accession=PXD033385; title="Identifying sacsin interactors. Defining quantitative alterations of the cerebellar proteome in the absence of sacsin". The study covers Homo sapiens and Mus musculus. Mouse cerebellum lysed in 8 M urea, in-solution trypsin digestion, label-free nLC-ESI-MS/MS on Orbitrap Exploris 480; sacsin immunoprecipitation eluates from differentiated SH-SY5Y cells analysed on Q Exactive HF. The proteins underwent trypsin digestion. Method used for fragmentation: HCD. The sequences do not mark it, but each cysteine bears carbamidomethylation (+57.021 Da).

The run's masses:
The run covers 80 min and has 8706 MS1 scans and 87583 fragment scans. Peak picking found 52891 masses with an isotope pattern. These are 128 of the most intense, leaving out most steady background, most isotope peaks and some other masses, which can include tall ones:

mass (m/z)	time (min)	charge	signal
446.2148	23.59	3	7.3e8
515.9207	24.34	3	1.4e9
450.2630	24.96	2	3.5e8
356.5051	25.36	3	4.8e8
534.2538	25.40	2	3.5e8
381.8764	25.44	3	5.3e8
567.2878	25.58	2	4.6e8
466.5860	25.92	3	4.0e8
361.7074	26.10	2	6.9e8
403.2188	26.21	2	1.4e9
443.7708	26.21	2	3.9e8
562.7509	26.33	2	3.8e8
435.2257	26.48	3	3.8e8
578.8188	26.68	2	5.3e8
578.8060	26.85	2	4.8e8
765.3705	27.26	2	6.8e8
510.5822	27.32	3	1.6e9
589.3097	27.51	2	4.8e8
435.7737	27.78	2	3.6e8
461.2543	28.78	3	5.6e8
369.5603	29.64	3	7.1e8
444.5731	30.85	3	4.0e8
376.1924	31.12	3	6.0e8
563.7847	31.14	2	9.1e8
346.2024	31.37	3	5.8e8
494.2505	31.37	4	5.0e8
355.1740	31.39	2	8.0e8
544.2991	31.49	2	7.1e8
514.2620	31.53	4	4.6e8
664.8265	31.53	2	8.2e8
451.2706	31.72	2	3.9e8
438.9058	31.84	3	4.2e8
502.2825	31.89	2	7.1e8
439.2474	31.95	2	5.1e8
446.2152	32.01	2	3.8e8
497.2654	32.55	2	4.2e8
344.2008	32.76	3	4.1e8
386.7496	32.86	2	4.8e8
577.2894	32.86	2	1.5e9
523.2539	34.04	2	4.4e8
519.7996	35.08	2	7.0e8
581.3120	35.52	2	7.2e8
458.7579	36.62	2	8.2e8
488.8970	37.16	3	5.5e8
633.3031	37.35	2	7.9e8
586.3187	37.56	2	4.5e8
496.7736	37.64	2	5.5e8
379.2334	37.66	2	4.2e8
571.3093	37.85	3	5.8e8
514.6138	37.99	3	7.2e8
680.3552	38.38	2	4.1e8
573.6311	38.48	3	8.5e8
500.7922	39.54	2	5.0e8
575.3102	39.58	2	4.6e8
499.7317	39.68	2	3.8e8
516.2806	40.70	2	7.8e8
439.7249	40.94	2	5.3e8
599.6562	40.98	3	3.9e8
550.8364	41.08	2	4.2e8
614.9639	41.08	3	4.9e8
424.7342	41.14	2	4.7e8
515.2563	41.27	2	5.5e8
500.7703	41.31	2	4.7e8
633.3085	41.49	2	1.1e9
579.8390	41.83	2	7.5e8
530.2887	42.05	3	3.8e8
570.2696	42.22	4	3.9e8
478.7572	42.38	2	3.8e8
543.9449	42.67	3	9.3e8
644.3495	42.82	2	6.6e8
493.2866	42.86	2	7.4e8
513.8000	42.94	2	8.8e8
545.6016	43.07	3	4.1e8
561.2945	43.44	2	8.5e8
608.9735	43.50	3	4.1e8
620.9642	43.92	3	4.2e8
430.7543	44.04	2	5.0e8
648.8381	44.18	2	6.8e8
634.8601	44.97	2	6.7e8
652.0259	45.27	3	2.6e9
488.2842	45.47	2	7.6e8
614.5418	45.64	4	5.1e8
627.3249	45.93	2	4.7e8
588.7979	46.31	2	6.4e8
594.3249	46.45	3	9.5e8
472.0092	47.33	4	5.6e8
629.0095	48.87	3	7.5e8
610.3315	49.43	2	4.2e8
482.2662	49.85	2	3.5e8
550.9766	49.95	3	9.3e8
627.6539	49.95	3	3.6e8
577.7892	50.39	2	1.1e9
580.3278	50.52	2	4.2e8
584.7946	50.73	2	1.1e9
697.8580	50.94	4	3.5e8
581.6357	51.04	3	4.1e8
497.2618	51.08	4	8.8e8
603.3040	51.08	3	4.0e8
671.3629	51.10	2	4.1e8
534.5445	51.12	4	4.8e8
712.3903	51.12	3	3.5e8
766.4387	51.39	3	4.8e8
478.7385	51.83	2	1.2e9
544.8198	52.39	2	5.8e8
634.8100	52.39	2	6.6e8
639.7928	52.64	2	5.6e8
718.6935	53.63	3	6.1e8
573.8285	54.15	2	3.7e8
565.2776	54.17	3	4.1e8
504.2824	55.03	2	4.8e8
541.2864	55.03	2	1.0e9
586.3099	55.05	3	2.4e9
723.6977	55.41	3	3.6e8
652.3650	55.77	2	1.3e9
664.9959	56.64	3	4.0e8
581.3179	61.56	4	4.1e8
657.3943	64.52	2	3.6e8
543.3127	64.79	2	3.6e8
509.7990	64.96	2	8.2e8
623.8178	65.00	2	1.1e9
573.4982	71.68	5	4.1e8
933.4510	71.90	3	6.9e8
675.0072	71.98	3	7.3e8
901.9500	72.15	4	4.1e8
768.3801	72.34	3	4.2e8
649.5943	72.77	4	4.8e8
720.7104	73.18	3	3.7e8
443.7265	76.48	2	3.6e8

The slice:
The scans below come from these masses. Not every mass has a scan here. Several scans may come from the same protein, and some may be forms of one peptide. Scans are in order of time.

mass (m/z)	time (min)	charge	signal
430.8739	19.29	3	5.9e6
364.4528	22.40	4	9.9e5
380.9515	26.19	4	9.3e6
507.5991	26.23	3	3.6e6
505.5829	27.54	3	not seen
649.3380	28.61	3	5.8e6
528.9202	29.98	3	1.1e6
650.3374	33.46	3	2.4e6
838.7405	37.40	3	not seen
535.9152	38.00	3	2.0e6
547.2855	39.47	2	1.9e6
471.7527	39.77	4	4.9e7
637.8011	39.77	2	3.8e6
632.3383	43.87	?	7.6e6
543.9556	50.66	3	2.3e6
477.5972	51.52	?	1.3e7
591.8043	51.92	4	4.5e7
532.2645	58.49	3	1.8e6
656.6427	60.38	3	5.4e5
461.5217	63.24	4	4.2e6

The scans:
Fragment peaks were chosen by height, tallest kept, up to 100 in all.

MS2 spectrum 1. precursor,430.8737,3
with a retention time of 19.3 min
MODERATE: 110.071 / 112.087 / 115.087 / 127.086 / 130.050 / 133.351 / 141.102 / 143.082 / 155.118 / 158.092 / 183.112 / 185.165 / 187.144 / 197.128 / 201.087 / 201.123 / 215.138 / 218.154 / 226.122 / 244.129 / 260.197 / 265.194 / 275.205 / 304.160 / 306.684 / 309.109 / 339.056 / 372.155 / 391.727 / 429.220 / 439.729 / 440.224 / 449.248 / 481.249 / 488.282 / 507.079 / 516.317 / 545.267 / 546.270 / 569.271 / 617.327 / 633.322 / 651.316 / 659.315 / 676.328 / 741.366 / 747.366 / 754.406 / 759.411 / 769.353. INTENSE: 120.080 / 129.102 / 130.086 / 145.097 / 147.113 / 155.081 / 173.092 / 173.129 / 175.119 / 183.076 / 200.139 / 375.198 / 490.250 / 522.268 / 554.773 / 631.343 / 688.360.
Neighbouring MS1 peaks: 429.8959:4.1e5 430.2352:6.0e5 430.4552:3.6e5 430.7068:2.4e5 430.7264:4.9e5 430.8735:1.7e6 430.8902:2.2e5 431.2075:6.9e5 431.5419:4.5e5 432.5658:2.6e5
Assignment: [-18.0106]-EAETRAEFAER
Confidence in the match: likely, 70%
Other possibilities: n/a
Identified fragments:
- y1, 175.119
- y2, 304.160
- y3, 375.198
- y4, 522.268
- y5, 651.316
- y7²⁺, 439.729
- y8²⁺, 490.250
- y9²⁺, 554.773
- b2, 183.076
- b5, 569.271
- b7, 769.353
- y1-NH3, 158.092
- y8-H2O²⁺, 481.249
- y9-NH3²⁺, 546.270
- a2, 155.081
- immonium R-NH3, 112.087
- immonium F, 120.080

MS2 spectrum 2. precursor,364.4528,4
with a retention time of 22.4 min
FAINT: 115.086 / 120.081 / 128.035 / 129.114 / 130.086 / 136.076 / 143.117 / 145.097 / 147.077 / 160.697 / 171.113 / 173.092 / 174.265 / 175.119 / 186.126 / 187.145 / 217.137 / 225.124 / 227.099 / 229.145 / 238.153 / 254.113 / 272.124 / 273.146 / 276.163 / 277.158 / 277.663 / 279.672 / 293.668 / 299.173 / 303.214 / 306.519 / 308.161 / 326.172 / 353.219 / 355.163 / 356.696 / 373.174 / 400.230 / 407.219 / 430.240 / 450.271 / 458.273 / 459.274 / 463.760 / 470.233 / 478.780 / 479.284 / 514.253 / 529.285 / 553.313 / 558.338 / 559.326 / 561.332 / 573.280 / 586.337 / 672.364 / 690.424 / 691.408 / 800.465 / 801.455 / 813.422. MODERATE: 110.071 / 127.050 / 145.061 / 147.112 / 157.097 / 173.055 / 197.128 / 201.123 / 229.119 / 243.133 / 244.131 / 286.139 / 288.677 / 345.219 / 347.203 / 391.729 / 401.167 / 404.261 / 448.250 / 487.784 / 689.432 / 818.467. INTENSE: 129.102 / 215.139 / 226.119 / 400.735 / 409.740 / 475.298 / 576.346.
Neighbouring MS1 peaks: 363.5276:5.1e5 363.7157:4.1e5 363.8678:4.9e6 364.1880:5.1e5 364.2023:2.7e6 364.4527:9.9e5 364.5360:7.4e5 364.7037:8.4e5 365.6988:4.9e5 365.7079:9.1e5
Assignment: AVAGVMITASHNRK
Confidence in the match: probable, 90%
Other possibilities: n/a
Identified fragments:
- y1, 147.112
- y2, 303.214
- y4²⁺, 277.663
- y6²⁺, 356.696
- y7, 813.422
- y7²⁺, 407.219
- y8²⁺, 463.760
- b2, 171.113
- b4, 299.173
- b6, 529.285
- y1-H2O, 129.102
- y1-NH3, 130.086
- y3-NH3, 400.230
- a2, 143.117
- immonium H, 110.071
- immonium R, 129.114

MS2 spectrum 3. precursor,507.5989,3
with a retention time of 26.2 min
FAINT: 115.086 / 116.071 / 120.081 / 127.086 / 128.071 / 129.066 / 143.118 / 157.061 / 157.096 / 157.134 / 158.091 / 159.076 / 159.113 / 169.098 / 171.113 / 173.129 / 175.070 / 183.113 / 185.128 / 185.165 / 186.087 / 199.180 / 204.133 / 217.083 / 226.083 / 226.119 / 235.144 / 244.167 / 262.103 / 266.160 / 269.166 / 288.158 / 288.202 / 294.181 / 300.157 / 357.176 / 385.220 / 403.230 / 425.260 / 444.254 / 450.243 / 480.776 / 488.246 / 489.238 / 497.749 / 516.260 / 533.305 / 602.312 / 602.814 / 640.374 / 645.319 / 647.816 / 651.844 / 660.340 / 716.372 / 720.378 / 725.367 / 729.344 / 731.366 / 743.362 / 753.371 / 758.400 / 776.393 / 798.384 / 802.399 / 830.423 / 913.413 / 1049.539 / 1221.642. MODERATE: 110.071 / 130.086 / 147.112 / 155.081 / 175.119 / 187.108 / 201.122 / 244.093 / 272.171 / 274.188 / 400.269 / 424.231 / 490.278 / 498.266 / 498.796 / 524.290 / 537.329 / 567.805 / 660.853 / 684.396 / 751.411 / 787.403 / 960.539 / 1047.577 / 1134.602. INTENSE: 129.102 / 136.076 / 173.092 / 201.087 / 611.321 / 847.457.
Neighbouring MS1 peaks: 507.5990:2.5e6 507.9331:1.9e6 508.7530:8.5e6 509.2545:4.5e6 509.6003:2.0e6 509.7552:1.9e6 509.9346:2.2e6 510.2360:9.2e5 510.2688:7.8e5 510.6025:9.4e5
Assignment: AEVSSSIYFHKPR
Confidence in the match: confident, 99%
Other possibilities: n/a
Identified fragments:
- y1, 175.119
- y2, 272.171
- y3, 400.269
- y4, 537.329
- y4²⁺, 269.166
- y5, 684.396
- y6, 847.457
- y6²⁺, 424.231
- y7, 960.539
- y7²⁺, 480.776
- y8, 1047.577
- y8²⁺, 524.290
- y9, 1134.602
- y9²⁺, 567.805
- y10, 1221.642
- y10²⁺, 611.321
- y11²⁺, 660.853
- y12²⁺, 725.367
- b2, 201.087
- b3, 300.157
- y1-NH3, 158.091
- y6-NH3, 830.423
- y10-H2O²⁺, 602.312
- y10-NH3²⁺, 602.814
- y11-H2O²⁺, 651.844
- y12-H2O²⁺, 716.372
- a2, 173.092
- internal-SS-H2O, 157.061
- internal-VS-CO, 159.113
- internal-VS-H2O, 169.098
- internal-SI-CO, 173.129
- internal-SS, 175.070
- internal-SI-H2O, 183.113
- internal-VS, 187.108
- internal-SI, 201.122
- internal-SSS-H2O, 244.093
- internal-SSS, 262.103
- internal-HK, 266.160
- internal-SSI, 288.158
- immonium H, 110.071
- immonium F, 120.081
- immonium Y, 136.076

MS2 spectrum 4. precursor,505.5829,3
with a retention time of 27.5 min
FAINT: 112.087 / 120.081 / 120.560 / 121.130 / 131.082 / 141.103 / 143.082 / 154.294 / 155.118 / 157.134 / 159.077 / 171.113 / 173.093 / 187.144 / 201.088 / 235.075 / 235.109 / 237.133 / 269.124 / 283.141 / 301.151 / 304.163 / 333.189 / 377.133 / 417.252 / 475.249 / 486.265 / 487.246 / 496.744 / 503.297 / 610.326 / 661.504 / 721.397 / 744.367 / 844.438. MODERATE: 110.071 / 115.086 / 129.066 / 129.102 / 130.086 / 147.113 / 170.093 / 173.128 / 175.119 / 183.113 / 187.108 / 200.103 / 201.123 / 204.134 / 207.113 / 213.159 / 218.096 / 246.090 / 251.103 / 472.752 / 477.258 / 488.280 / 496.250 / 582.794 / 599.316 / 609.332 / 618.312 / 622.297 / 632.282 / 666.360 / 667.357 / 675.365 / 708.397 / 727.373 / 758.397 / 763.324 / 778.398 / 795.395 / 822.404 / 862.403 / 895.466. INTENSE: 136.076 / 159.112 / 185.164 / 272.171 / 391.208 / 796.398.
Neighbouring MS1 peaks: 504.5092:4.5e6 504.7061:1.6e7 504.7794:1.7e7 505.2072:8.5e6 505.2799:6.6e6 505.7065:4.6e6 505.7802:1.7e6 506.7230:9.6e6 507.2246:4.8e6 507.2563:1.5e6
Assignment: unknown

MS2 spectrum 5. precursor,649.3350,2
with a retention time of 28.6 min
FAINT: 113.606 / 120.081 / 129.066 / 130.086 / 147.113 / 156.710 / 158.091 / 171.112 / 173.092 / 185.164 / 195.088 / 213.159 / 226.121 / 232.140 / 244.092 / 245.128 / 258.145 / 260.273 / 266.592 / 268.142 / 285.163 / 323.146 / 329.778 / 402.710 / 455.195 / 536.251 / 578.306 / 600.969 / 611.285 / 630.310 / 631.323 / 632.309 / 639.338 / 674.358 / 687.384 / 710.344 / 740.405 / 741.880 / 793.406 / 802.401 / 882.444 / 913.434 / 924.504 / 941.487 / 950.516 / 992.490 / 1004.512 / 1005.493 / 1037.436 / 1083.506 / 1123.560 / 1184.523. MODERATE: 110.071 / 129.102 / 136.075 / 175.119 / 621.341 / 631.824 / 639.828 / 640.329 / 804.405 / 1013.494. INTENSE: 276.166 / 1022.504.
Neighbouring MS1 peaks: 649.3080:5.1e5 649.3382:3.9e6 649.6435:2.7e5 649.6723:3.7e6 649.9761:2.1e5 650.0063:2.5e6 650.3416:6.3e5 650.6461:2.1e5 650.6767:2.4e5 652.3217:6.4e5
Assignment: QRGFVVGYDTR
Confidence in the match: confident, 99%
Other possibilities: n/a
Identified fragments:
- y1, 175.119
- y2, 276.166
- y5, 611.285
- y6, 710.344
- y9, 1013.494
- b2, 285.163
- b6, 687.384
- b9, 1022.504
- b10, 1123.560
- y1-NH3, 158.091
- y4-H2O, 536.251
- b2-NH3, 268.142
- b9-H2O, 1004.512
- b9-NH3, 1005.493
- precursor-H2O²⁺, 640.329
- immonium F, 120.081
- immonium Y, 136.075

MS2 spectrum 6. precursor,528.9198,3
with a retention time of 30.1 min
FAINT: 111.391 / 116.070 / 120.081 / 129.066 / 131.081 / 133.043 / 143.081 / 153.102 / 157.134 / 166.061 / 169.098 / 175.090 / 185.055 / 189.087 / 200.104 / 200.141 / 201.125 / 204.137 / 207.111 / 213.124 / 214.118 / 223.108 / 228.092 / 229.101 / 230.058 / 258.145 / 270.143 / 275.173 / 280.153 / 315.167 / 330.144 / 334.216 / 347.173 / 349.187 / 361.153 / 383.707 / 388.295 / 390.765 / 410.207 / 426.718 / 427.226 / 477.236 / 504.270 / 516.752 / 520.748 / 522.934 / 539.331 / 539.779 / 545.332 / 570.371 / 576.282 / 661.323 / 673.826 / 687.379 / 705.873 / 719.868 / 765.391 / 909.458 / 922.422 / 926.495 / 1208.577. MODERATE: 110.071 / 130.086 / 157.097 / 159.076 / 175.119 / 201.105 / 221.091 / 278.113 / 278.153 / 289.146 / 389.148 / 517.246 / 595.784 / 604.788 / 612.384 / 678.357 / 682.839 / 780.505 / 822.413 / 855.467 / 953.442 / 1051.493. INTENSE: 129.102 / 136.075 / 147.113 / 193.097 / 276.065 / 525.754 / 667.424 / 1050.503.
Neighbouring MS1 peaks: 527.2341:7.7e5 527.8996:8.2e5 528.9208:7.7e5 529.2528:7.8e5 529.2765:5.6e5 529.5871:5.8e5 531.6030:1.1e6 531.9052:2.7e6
Assignment: GYGVGTPMGSPYRDK
Confidence in the match: confident, 99%
Other possibilities: n/a
Identified fragments:
- y1, 147.113
- y5, 678.357
- y6, 765.391
- y7, 822.413
- y8, 953.442
- y8²⁺, 477.236
- y9, 1050.503
- y9²⁺, 525.754
- y10²⁺, 576.282
- y11, 1208.577
- y11²⁺, 604.788
- y13²⁺, 682.839
- b2, 221.091
- b3, 278.113
- y1-H2O, 129.102
- y1-NH3, 130.086
- y5-NH3, 661.323
- y9-H2O²⁺, 516.752
- y11-H2O²⁺, 595.784
- y13-H2O²⁺, 673.826
- b6-H2O, 517.246
- a2, 193.097
- internal-GT-CO, 131.081
- internal-GV, 157.097
- internal-GT, 159.076
- internal-PM-CO, 201.105
- internal-GVG, 214.118
- internal-PM, 229.101
- internal-VGT, 258.145
- internal-GVGT, 315.167
- immonium Y, 136.075

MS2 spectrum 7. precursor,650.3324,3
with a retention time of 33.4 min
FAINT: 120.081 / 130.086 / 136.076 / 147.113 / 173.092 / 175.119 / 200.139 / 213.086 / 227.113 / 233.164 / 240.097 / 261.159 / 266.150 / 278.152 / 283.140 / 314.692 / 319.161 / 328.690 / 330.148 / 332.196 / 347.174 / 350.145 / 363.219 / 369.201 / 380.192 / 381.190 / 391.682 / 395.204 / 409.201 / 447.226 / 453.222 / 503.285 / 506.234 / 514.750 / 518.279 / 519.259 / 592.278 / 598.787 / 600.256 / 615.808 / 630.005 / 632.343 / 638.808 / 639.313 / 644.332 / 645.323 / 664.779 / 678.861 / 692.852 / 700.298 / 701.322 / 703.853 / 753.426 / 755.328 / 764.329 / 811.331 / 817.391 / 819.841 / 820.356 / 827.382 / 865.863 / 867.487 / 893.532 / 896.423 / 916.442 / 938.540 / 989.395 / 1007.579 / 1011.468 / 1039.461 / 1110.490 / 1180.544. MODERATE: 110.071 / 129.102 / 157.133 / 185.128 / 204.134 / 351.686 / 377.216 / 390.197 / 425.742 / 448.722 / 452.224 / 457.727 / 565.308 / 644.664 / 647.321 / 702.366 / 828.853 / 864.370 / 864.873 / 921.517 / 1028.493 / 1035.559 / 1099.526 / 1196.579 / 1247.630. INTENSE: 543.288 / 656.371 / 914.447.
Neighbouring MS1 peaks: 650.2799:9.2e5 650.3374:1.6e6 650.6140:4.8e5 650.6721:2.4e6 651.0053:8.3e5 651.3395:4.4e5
Assignment: SRIADLPPANPDHIGGYR
Confidence in the match: probable, 90%
Other possibilities: n/a
Identified fragments:
- y1, 175.119
- y3, 395.204
- y4, 452.224
- y5, 565.308
- y6, 702.366
- y6²⁺, 351.686
- y7, 817.391
- y7²⁺, 409.201
- y8, 914.447
- y8²⁺, 457.727
- y9, 1028.493
- y9²⁺, 514.750
- y10, 1099.526
- y11, 1196.579
- y11²⁺, 598.787
- y12²⁺, 647.321
- y13²⁺, 703.853
- b5, 543.288
- b6, 656.371
- b6²⁺, 328.690
- b7, 753.426
- b7²⁺, 377.216
- b8²⁺, 425.742
- b9, 921.517
- b10, 1035.559
- b10²⁺, 518.279
- b12, 1247.630
- b13²⁺, 692.852
- y8-H2O²⁺, 448.722
- y9-NH3, 1011.468
- y9-NH3²⁺, 506.234
- y12-NH3²⁺, 638.808
- b2-NH3, 227.113
- b12-NH3²⁺, 615.808
- precursor-H2O³⁺, 644.332
- precursor-NH3³⁺, 644.664
- internal-IA-CO, 157.133
- internal-IA, 185.128
- internal-PD, 213.086
- internal-PPA, 266.150
- internal-PAN, 283.140
- internal-PDH, 350.145
- internal-PPAN, 380.192
- immonium H, 110.071
- immonium Y, 136.076
- y12-NH3²⁺ iso1, 639.313

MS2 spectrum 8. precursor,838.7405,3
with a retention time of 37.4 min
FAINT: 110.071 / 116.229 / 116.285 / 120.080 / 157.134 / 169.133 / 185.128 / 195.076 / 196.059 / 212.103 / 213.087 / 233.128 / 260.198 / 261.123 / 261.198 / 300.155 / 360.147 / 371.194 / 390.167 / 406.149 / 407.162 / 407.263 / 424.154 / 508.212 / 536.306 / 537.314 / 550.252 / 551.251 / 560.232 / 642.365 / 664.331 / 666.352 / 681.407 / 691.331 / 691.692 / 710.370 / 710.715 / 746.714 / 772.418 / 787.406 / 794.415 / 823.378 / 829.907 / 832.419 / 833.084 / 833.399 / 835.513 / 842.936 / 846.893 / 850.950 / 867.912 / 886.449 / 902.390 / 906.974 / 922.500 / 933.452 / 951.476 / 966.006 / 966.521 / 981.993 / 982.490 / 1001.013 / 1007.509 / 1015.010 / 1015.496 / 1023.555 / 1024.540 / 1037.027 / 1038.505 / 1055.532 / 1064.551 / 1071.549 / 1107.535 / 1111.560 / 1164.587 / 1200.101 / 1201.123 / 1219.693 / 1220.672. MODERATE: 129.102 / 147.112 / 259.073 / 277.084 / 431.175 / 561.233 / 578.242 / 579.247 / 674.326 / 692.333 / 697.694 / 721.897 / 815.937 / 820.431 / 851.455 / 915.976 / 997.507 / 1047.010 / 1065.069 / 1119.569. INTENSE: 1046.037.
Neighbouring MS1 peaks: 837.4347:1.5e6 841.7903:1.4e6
Assignment: EM[+15.9949]FPYEASTPTGISASCRRPIK
Confidence in the match: probable, 90%
Other possibilities: n/a
Identified fragments:
- y1, 147.112
- y2, 260.198
- y13²⁺, 721.897
- y14²⁺, 772.418
- y15²⁺, 815.937
- y16²⁺, 851.455
- y17²⁺, 915.976
- y18²⁺, 997.507
- y19²⁺, 1046.037
- y19³⁺, 697.694
- y20²⁺, 1119.569
- y20³⁺, 746.714
- b2, 277.084
- b3, 424.154
- y1-H2O, 129.102
- y16-NH3²⁺, 842.936
- y17-H2O²⁺, 906.974
- y19-H2O²⁺, 1037.027
- b2-CH4SO, 213.087
- b2-H2O, 259.073
- internal-PY-CO, 233.128
- internal-PY, 261.123
- internal-TPT, 300.155
- internal-PYE, 390.167
- immonium F, 120.080

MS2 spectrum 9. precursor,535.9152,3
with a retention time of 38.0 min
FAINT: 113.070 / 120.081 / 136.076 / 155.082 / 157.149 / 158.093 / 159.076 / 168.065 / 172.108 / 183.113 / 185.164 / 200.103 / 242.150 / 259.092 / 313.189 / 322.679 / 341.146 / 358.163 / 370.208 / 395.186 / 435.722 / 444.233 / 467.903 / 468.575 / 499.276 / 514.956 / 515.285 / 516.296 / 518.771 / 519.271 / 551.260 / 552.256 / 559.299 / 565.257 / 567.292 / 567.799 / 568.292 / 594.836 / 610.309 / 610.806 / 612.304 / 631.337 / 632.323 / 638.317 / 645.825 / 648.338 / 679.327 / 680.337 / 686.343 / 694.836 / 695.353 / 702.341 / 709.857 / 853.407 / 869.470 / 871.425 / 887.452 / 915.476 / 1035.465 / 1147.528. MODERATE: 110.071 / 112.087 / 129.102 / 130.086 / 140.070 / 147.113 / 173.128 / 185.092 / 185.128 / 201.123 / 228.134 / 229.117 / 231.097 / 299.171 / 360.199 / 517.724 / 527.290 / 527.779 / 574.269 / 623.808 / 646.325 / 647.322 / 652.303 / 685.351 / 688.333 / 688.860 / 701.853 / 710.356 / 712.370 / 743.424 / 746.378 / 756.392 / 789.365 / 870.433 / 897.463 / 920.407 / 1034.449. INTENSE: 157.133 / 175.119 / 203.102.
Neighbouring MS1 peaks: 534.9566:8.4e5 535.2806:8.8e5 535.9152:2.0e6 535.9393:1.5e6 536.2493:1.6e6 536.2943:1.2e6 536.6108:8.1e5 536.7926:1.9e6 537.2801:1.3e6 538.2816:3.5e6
Assignment: TEEVINMHTFNDR
Confidence in the match: confident, 99%
Other possibilities: n/a
Identified fragments:
- y1, 175.119
- y4, 551.260
- y5, 652.303
- y6, 789.365
- y6²⁺, 395.186
- y7, 920.407
- y8, 1034.449
- y8²⁺, 517.724
- y9, 1147.528
- y9²⁺, 574.269
- y10²⁺, 623.808
- y11²⁺, 688.333
- b2, 231.097
- b6, 686.343
- y1-NH3, 158.093
- y9-H2O²⁺, 565.257
- y11-H2O²⁺, 679.327
- a2, 203.102
- internal-EEV, 358.163
- immonium H, 110.071
- immonium R-NH3, 112.087
- immonium F, 120.081

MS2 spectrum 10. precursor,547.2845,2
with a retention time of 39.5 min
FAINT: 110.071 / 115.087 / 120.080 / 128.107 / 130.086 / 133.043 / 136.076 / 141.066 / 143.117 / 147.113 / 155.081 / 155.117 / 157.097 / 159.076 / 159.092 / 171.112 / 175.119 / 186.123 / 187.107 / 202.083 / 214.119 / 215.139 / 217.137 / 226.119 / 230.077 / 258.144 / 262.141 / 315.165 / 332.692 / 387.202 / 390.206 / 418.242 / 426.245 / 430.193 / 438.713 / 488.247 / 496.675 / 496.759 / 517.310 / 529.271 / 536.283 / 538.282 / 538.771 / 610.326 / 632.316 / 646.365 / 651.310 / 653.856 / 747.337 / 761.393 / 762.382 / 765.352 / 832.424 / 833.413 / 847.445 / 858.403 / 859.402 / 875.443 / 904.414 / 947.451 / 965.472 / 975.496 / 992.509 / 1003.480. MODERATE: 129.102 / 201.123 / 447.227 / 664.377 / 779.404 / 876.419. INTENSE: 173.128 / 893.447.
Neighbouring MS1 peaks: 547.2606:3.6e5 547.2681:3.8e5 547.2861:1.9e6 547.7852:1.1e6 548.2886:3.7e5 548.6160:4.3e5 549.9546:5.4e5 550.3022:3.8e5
Assignment: TVNDFVRDK
Confidence in the match: confident, 99%
Other possibilities: n/a
Identified fragments:
- y1, 147.113
- y2, 262.141
- y3, 418.242
- y4, 517.310
- y5, 664.377
- y5²⁺, 332.692
- y6, 779.404
- y6²⁺, 390.206
- y7, 893.447
- y7²⁺, 447.227
- y8, 992.509
- y8²⁺, 496.759
- b2, 201.123
- b3, 315.165
- b4, 430.193
- b7, 832.424
- b8, 947.451
- y1-H2O, 129.102
- y1-NH3, 130.086
- y5-H2O, 646.365
- y6-H2O, 761.393
- y6-NH3, 762.382
- y7-H2O, 875.443
- y7-NH3, 876.419
- y7-NH3²⁺, 438.713
- y8-NH3, 975.496
- y8-NH3²⁺, 488.247
- a2, 173.128
- precursor-H2O²⁺, 538.282
- precursor-NH3²⁺, 538.771
- internal-VN-CO, 186.123
- internal-ND-CO, 202.083
- internal-VN, 214.119
- internal-ND, 230.077
- immonium F, 120.080

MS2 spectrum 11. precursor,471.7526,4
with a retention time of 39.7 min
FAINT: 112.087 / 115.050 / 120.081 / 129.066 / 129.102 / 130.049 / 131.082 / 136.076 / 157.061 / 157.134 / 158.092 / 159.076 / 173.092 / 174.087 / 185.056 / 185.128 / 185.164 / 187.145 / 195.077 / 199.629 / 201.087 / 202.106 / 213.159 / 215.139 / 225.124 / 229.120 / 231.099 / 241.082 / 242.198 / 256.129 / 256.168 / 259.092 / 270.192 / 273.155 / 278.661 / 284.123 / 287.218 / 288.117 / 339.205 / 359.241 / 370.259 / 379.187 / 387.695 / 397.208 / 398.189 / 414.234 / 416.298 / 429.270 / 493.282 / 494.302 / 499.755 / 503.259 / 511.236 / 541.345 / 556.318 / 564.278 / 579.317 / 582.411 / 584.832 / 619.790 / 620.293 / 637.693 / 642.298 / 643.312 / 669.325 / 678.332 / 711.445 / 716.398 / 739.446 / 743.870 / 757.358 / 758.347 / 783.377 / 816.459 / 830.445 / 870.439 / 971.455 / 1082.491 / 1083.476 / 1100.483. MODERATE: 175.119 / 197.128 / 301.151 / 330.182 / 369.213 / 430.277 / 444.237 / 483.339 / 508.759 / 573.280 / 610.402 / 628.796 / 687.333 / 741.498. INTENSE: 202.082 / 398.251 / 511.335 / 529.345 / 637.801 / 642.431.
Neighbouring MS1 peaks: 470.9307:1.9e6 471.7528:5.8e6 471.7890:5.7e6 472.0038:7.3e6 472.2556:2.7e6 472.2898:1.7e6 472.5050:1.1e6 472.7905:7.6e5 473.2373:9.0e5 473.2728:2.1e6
Assignment: RIQLVEEELDRAQER
Confidence in the match: confident, 99%
Other possibilities: n/a
Identified fragments:
- y1, 175.119
- y4, 503.259
- y5²⁺, 330.182
- y6²⁺, 387.695
- y7²⁺, 444.237
- y8²⁺, 508.759
- y9²⁺, 573.280
- y10²⁺, 637.801
- y11²⁺, 687.333
- y12²⁺, 743.870
- b2, 270.192
- b3, 398.251
- b3²⁺, 199.629
- b4, 511.335
- b4²⁺, 256.168
- b5, 610.402
- b6, 739.446
- y1-NH3, 158.092
- y6-NH3, 757.358
- y6-NH3²⁺, 379.187
- y7-NH3, 870.439
- y8-H2O²⁺, 499.755
- y9-H2O²⁺, 564.278
- y10-H2O²⁺, 628.796
- y11-H2O²⁺, 678.332
- a2, 242.198
- a3, 370.259
- a4, 483.339
- a5, 582.411
- a6, 711.445
- internal-LV-CO, 185.164
- internal-LV, 213.159
- internal-VE, 229.120
- internal-EE-CO, 231.099
- internal-EE-H2O, 241.082
- internal-EE, 259.092
- immonium R-NH3, 112.087
Probable co-eluting peptide: SNVIVALAR [z=2] - b2 202.082, b3 301.151, y3 359.241, b4 414.234, y4 430.277, y5 529.345, y6 642.431, y7 741.498

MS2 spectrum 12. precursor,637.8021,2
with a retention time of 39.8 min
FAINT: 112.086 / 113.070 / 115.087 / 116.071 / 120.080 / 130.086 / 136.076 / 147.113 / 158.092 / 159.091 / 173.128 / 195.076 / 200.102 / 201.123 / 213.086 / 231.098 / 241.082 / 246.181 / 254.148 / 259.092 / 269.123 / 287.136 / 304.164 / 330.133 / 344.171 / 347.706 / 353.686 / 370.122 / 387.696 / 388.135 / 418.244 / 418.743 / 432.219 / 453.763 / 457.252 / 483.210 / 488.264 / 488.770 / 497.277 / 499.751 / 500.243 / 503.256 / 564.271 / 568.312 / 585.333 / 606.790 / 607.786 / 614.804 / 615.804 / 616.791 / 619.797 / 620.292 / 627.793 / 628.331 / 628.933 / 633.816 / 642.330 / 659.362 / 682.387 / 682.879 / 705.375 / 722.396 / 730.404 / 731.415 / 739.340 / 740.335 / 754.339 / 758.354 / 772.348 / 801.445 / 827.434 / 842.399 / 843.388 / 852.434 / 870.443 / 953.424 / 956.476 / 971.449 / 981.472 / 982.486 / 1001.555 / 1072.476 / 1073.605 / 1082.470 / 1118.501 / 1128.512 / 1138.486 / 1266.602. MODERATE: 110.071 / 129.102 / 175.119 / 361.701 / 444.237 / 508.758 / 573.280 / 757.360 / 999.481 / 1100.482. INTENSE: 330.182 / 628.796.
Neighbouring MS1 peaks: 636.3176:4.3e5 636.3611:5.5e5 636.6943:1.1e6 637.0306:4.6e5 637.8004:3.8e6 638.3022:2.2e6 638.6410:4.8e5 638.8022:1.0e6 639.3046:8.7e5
Against scan 11, this peptide measures about 609.39 Da lighter. The two peak together, so the shorter may have broken off the longer in the ion source. The peaks in common include that scan's y1, y4, y5²⁺, y6²⁺, y7²⁺, y8²⁺ and y9²⁺.
Assignment: EEELDRAQER
Confidence in the match: confident, 99%
Other possibilities: n/a
Identified fragments:
- y1, 175.119
- y2, 304.164
- y3, 432.219
- y4, 503.256
- y5, 659.362
- y5²⁺, 330.182
- y6²⁺, 387.696
- y7²⁺, 444.237
- y8²⁺, 508.758
- y9²⁺, 573.280
- b2, 259.092
- b3, 388.135
- b6, 772.348
- b7, 843.388
- b8, 971.449
- b9, 1100.482
- y1-NH3, 158.092
- y2-NH3, 287.136
- y5-NH3, 642.330
- y6-NH3, 757.360
- y7-NH3, 870.443
- y8-NH3, 999.481
- y8-H2O²⁺, 499.751
- y8-NH3²⁺, 500.243
- y9-NH3, 1128.512
- y9-H2O²⁺, 564.271
- b2-H2O, 241.082
- b3-H2O, 370.122
- b4-H2O, 483.210
- b6-H2O, 754.339
- b8-H2O, 953.424
- b9-H2O, 1082.470
- a2, 231.098
- precursor-H2O²⁺, 628.796
- internal-AQ, 200.102
- immonium R-NH3, 112.086

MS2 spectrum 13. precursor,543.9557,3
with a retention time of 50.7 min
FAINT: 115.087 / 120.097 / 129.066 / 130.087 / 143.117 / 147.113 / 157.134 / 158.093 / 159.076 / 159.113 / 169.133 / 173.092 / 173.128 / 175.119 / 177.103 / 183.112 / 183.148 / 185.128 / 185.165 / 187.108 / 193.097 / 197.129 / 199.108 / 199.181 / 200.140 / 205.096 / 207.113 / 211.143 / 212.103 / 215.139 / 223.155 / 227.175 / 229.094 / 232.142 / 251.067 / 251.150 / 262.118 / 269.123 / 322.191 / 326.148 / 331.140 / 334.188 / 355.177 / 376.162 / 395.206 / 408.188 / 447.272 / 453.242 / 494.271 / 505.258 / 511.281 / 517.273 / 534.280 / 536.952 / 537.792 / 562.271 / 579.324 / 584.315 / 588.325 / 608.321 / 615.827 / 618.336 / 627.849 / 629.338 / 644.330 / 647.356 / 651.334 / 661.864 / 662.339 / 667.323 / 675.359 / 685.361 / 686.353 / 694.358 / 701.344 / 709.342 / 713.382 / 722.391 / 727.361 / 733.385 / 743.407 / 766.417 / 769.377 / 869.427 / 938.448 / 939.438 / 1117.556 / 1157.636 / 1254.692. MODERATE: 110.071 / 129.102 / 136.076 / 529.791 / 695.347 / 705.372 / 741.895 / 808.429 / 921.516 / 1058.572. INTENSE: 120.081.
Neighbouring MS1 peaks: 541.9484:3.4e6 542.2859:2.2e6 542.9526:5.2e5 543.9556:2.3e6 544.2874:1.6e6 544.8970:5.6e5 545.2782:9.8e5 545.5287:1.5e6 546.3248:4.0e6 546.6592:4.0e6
Assignment: FGGNPVHLISNVYGR
Confidence in the match: confident, 99%
Other possibilities: n/a
Identified fragments:
- y1, 175.119
- y2, 232.142
- y3, 395.206
- y4, 494.271
- y5, 608.321
- y6, 695.347
- y7, 808.429
- y8, 921.516
- y9, 1058.572
- y9²⁺, 529.791
- y10, 1157.636
- y10²⁺, 579.324
- y11, 1254.692
- y11²⁺, 627.849
- y13²⁺, 713.382
- y14²⁺, 741.895
- b2, 205.096
- b3, 262.118
- b4, 376.162
- b7, 709.342
- b7²⁺, 355.177
- b12²⁺, 618.336
- y1-NH3, 158.093
- y14-NH3²⁺, 733.385
- a2, 177.103
- internal-PV-CO, 169.133
- internal-PV, 197.129
- internal-LI-CO, 199.181
- internal-NP, 212.103
- internal-HL-CO, 223.155
- internal-LI, 227.175
- internal-GGN, 229.094
- internal-HL, 251.150
- internal-GNP, 269.123
- internal-GGNP, 326.148
- internal-PVH, 334.188
- internal-PVHL, 447.272
- immonium H, 110.071
- immonium F, 120.081
- immonium Y, 136.076

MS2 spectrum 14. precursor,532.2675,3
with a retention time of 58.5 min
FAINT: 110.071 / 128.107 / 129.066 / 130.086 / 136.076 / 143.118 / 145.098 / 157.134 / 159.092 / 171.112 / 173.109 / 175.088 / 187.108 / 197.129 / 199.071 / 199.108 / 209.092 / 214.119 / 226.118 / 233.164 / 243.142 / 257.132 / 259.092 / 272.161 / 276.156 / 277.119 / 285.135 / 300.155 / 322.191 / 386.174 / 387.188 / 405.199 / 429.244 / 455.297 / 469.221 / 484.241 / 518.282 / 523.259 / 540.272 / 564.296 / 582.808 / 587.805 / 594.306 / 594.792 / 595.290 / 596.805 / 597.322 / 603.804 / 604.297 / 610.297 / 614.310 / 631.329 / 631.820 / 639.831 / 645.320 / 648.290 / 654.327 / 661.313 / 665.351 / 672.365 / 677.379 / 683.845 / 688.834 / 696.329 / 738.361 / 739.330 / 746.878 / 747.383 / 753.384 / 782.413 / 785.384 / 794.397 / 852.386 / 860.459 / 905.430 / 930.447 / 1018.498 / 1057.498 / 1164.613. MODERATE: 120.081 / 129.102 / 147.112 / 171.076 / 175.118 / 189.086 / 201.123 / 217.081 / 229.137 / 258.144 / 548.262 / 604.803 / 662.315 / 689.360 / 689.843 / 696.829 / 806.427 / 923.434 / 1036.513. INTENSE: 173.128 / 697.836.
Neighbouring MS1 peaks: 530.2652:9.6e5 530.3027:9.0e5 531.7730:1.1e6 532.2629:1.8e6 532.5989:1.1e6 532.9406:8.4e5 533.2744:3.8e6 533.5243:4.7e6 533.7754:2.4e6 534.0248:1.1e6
Assignment: TDVNKIEEFLEEK isolated at M+1
Confidence in the match: likely, 80%
Other possibilities: TDVN[+0.9840]KIEEFLEEK, unlikely, 5%
Identified fragments, assuming the first:
- y1, 147.112
- y2, 276.156
- y3, 405.199
- y4, 518.282
- y5, 665.351
- y6, 794.397
- y7, 923.434
- y8, 1036.513
- y9, 1164.613
- y9²⁺, 582.808
- y10²⁺, 639.831
- y11²⁺, 689.360
- y12²⁺, 746.878
- b2, 217.081
- y1-H2O, 129.102
- y1-NH3, 130.086
- y2-H2O, 258.144
- y3-H2O, 387.188
- y7-H2O, 905.430
- y8-H2O, 1018.498
- y10-NH3²⁺, 631.329
- y12-NH3²⁺, 738.361
- b2-H2O, 199.071
- b5-H2O, 540.272
- b7-H2O, 782.413
- a2, 189.086
- internal-VNKI, 455.297
- immonium F, 120.081
- y12²⁺ iso1, 747.383

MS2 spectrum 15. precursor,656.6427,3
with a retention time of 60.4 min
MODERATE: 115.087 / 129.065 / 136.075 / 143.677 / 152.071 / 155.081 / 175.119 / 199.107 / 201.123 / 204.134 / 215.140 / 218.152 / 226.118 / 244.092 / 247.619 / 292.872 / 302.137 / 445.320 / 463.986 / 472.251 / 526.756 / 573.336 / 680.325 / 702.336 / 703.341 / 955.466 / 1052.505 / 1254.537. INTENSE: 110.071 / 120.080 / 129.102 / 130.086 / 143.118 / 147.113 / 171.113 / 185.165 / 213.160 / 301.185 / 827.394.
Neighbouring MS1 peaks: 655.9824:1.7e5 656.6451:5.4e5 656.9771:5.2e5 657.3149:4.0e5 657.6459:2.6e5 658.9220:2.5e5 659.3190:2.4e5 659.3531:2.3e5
Assignment: AVSDVLESDPQFGFEEAK
Confidence in the match: probable, 90%
Other possibilities: n/a
Identified fragments:
- y1, 147.113
- y2, 218.152
- y6, 680.325
- y7, 827.394
- y9, 1052.505
- y9²⁺, 526.756
- b2, 171.113
- y1-H2O, 129.102
- y1-NH3, 130.086
- y2-NH3, 201.123
- a2, 143.118
- internal-VL-CO, 185.165
- internal-VL, 213.160
- internal-PQ, 226.118
- internal-VSD, 302.137
- immonium F, 120.080

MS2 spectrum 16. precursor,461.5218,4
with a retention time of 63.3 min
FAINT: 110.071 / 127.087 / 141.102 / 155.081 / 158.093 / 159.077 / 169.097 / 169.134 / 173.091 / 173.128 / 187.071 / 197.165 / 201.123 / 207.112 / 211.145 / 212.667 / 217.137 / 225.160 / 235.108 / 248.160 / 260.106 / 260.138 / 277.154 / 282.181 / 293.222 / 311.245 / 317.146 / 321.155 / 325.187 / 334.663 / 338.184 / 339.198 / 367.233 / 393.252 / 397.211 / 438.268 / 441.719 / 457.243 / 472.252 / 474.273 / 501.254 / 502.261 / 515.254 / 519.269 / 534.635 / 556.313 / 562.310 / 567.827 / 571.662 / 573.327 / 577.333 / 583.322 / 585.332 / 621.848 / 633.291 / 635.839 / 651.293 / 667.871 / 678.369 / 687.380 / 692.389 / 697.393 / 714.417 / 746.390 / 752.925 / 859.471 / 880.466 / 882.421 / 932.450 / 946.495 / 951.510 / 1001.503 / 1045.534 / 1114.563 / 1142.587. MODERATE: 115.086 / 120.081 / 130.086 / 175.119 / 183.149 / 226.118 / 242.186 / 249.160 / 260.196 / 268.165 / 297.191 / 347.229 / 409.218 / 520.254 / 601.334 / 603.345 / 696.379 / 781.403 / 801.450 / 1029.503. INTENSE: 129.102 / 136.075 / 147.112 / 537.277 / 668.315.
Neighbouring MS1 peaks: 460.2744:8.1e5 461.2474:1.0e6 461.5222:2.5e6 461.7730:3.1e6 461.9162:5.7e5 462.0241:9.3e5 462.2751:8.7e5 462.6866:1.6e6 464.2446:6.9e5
Assignment: LKPLGEAEREFILSLK
Confidence in the match: confident, 99%
Other possibilities: n/a
Identified fragments:
- y1, 147.112
- y2, 260.196
- y3, 347.229
- y9²⁺, 567.827
- y10²⁺, 603.345
- y11²⁺, 667.871
- y12²⁺, 696.379
- y13²⁺, 752.925
- y14²⁺, 801.450
- y14³⁺, 534.635
- y15³⁺, 577.333
- b2, 242.186
- b10²⁺, 562.310
- b11²⁺, 635.839
- b12²⁺, 692.389
- y1-H2O, 129.102
- y1-NH3, 130.086
- y12-H2O²⁺, 687.380
- b2-NH3, 225.160
- a3, 311.245
- internal-PLG, 268.165
- internal-PLGE, 397.211
- immonium F, 120.081
Probable co-eluting peptide: YLGPAVLMQAYR [z=3] - y1 175.119, b2 277.154, y2 338.184, y3 409.218, y4 537.277, b6 601.334, y5 668.315, b7 714.417, y6 781.403, y7 880.466, y8 951.510

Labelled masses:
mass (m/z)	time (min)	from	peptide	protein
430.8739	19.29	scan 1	[-18.0106]-EAETRAEFAER (uncertain)	Tpm1 (or a close relative), if the peptide is right
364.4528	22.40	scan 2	AVAGVMITASHNRK	Pgm2l1
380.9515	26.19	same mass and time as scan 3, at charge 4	AEVSSSIYFHKPR	Gpr37l1
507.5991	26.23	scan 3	AEVSSSIYFHKPR	Gpr37l1
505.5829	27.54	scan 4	unknown	-
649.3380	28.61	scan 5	QRGFVVGYDTR	Pgm2l1
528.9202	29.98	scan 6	GYGVGTPMGSPYRDK	Grik2
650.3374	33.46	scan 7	SRIADLPPANPDHIGGYR	Slc25a12
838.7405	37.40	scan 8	EM[+15.9949]FPYEASTPTGISASCRRPIK	Tmpo
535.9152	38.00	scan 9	TEEVINMHTFNDR	Grik2
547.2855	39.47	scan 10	TVNDFVRDK	Slc25a12 (or a close relative)
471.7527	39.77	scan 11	RIQLVEEELDRAQER	Tpm1 (or a close relative)
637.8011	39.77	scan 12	EEELDRAQER	Tpm1 (or a close relative)
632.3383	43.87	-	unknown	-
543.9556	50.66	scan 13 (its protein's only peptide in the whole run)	FGGNPVHLISNVYGR	Tardbp (rests on one peptide)
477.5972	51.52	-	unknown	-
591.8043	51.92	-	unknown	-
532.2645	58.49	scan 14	TDVNKIEEFLEEK isolated at M+1 (uncertain)	Clic6
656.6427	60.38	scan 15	AVSDVLESDPQFGFEEAK	Pank4
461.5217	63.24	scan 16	LKPLGEAEREFILSLK	Nln

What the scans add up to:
- Scans 2 and 5: 2 peptides of Glucose 1,6-bisphosphate synthase (Pgm2l1, Q8CAA7). These scans cover residues 108-118 and 166-179 of its 621 residues.
- Scans 6 and 9: 2 peptides of Glutamate receptor ionotropic, kainate 2 (Grik2, P39087). These scans cover residues 763-777 and 887-899 of its 908 residues.
- Scans 7 and 10: 2 peptides of Electrogenic aspartate/glutamate antiporter SLC25A12, mitochondrial (Slc25a12, Q8BH59). These scans cover residues 408-416 and 623-640 of its 677 residues. 1 of the peptides could also come from a close relative.
- Scans 11 and 12: 2 peptides of Tropomyosin alpha-1 chain (Tpm1, P58771). These scans cover residues 91-105 of its 284 residues. Each could also come from a close relative. Scan 1 may belong here too.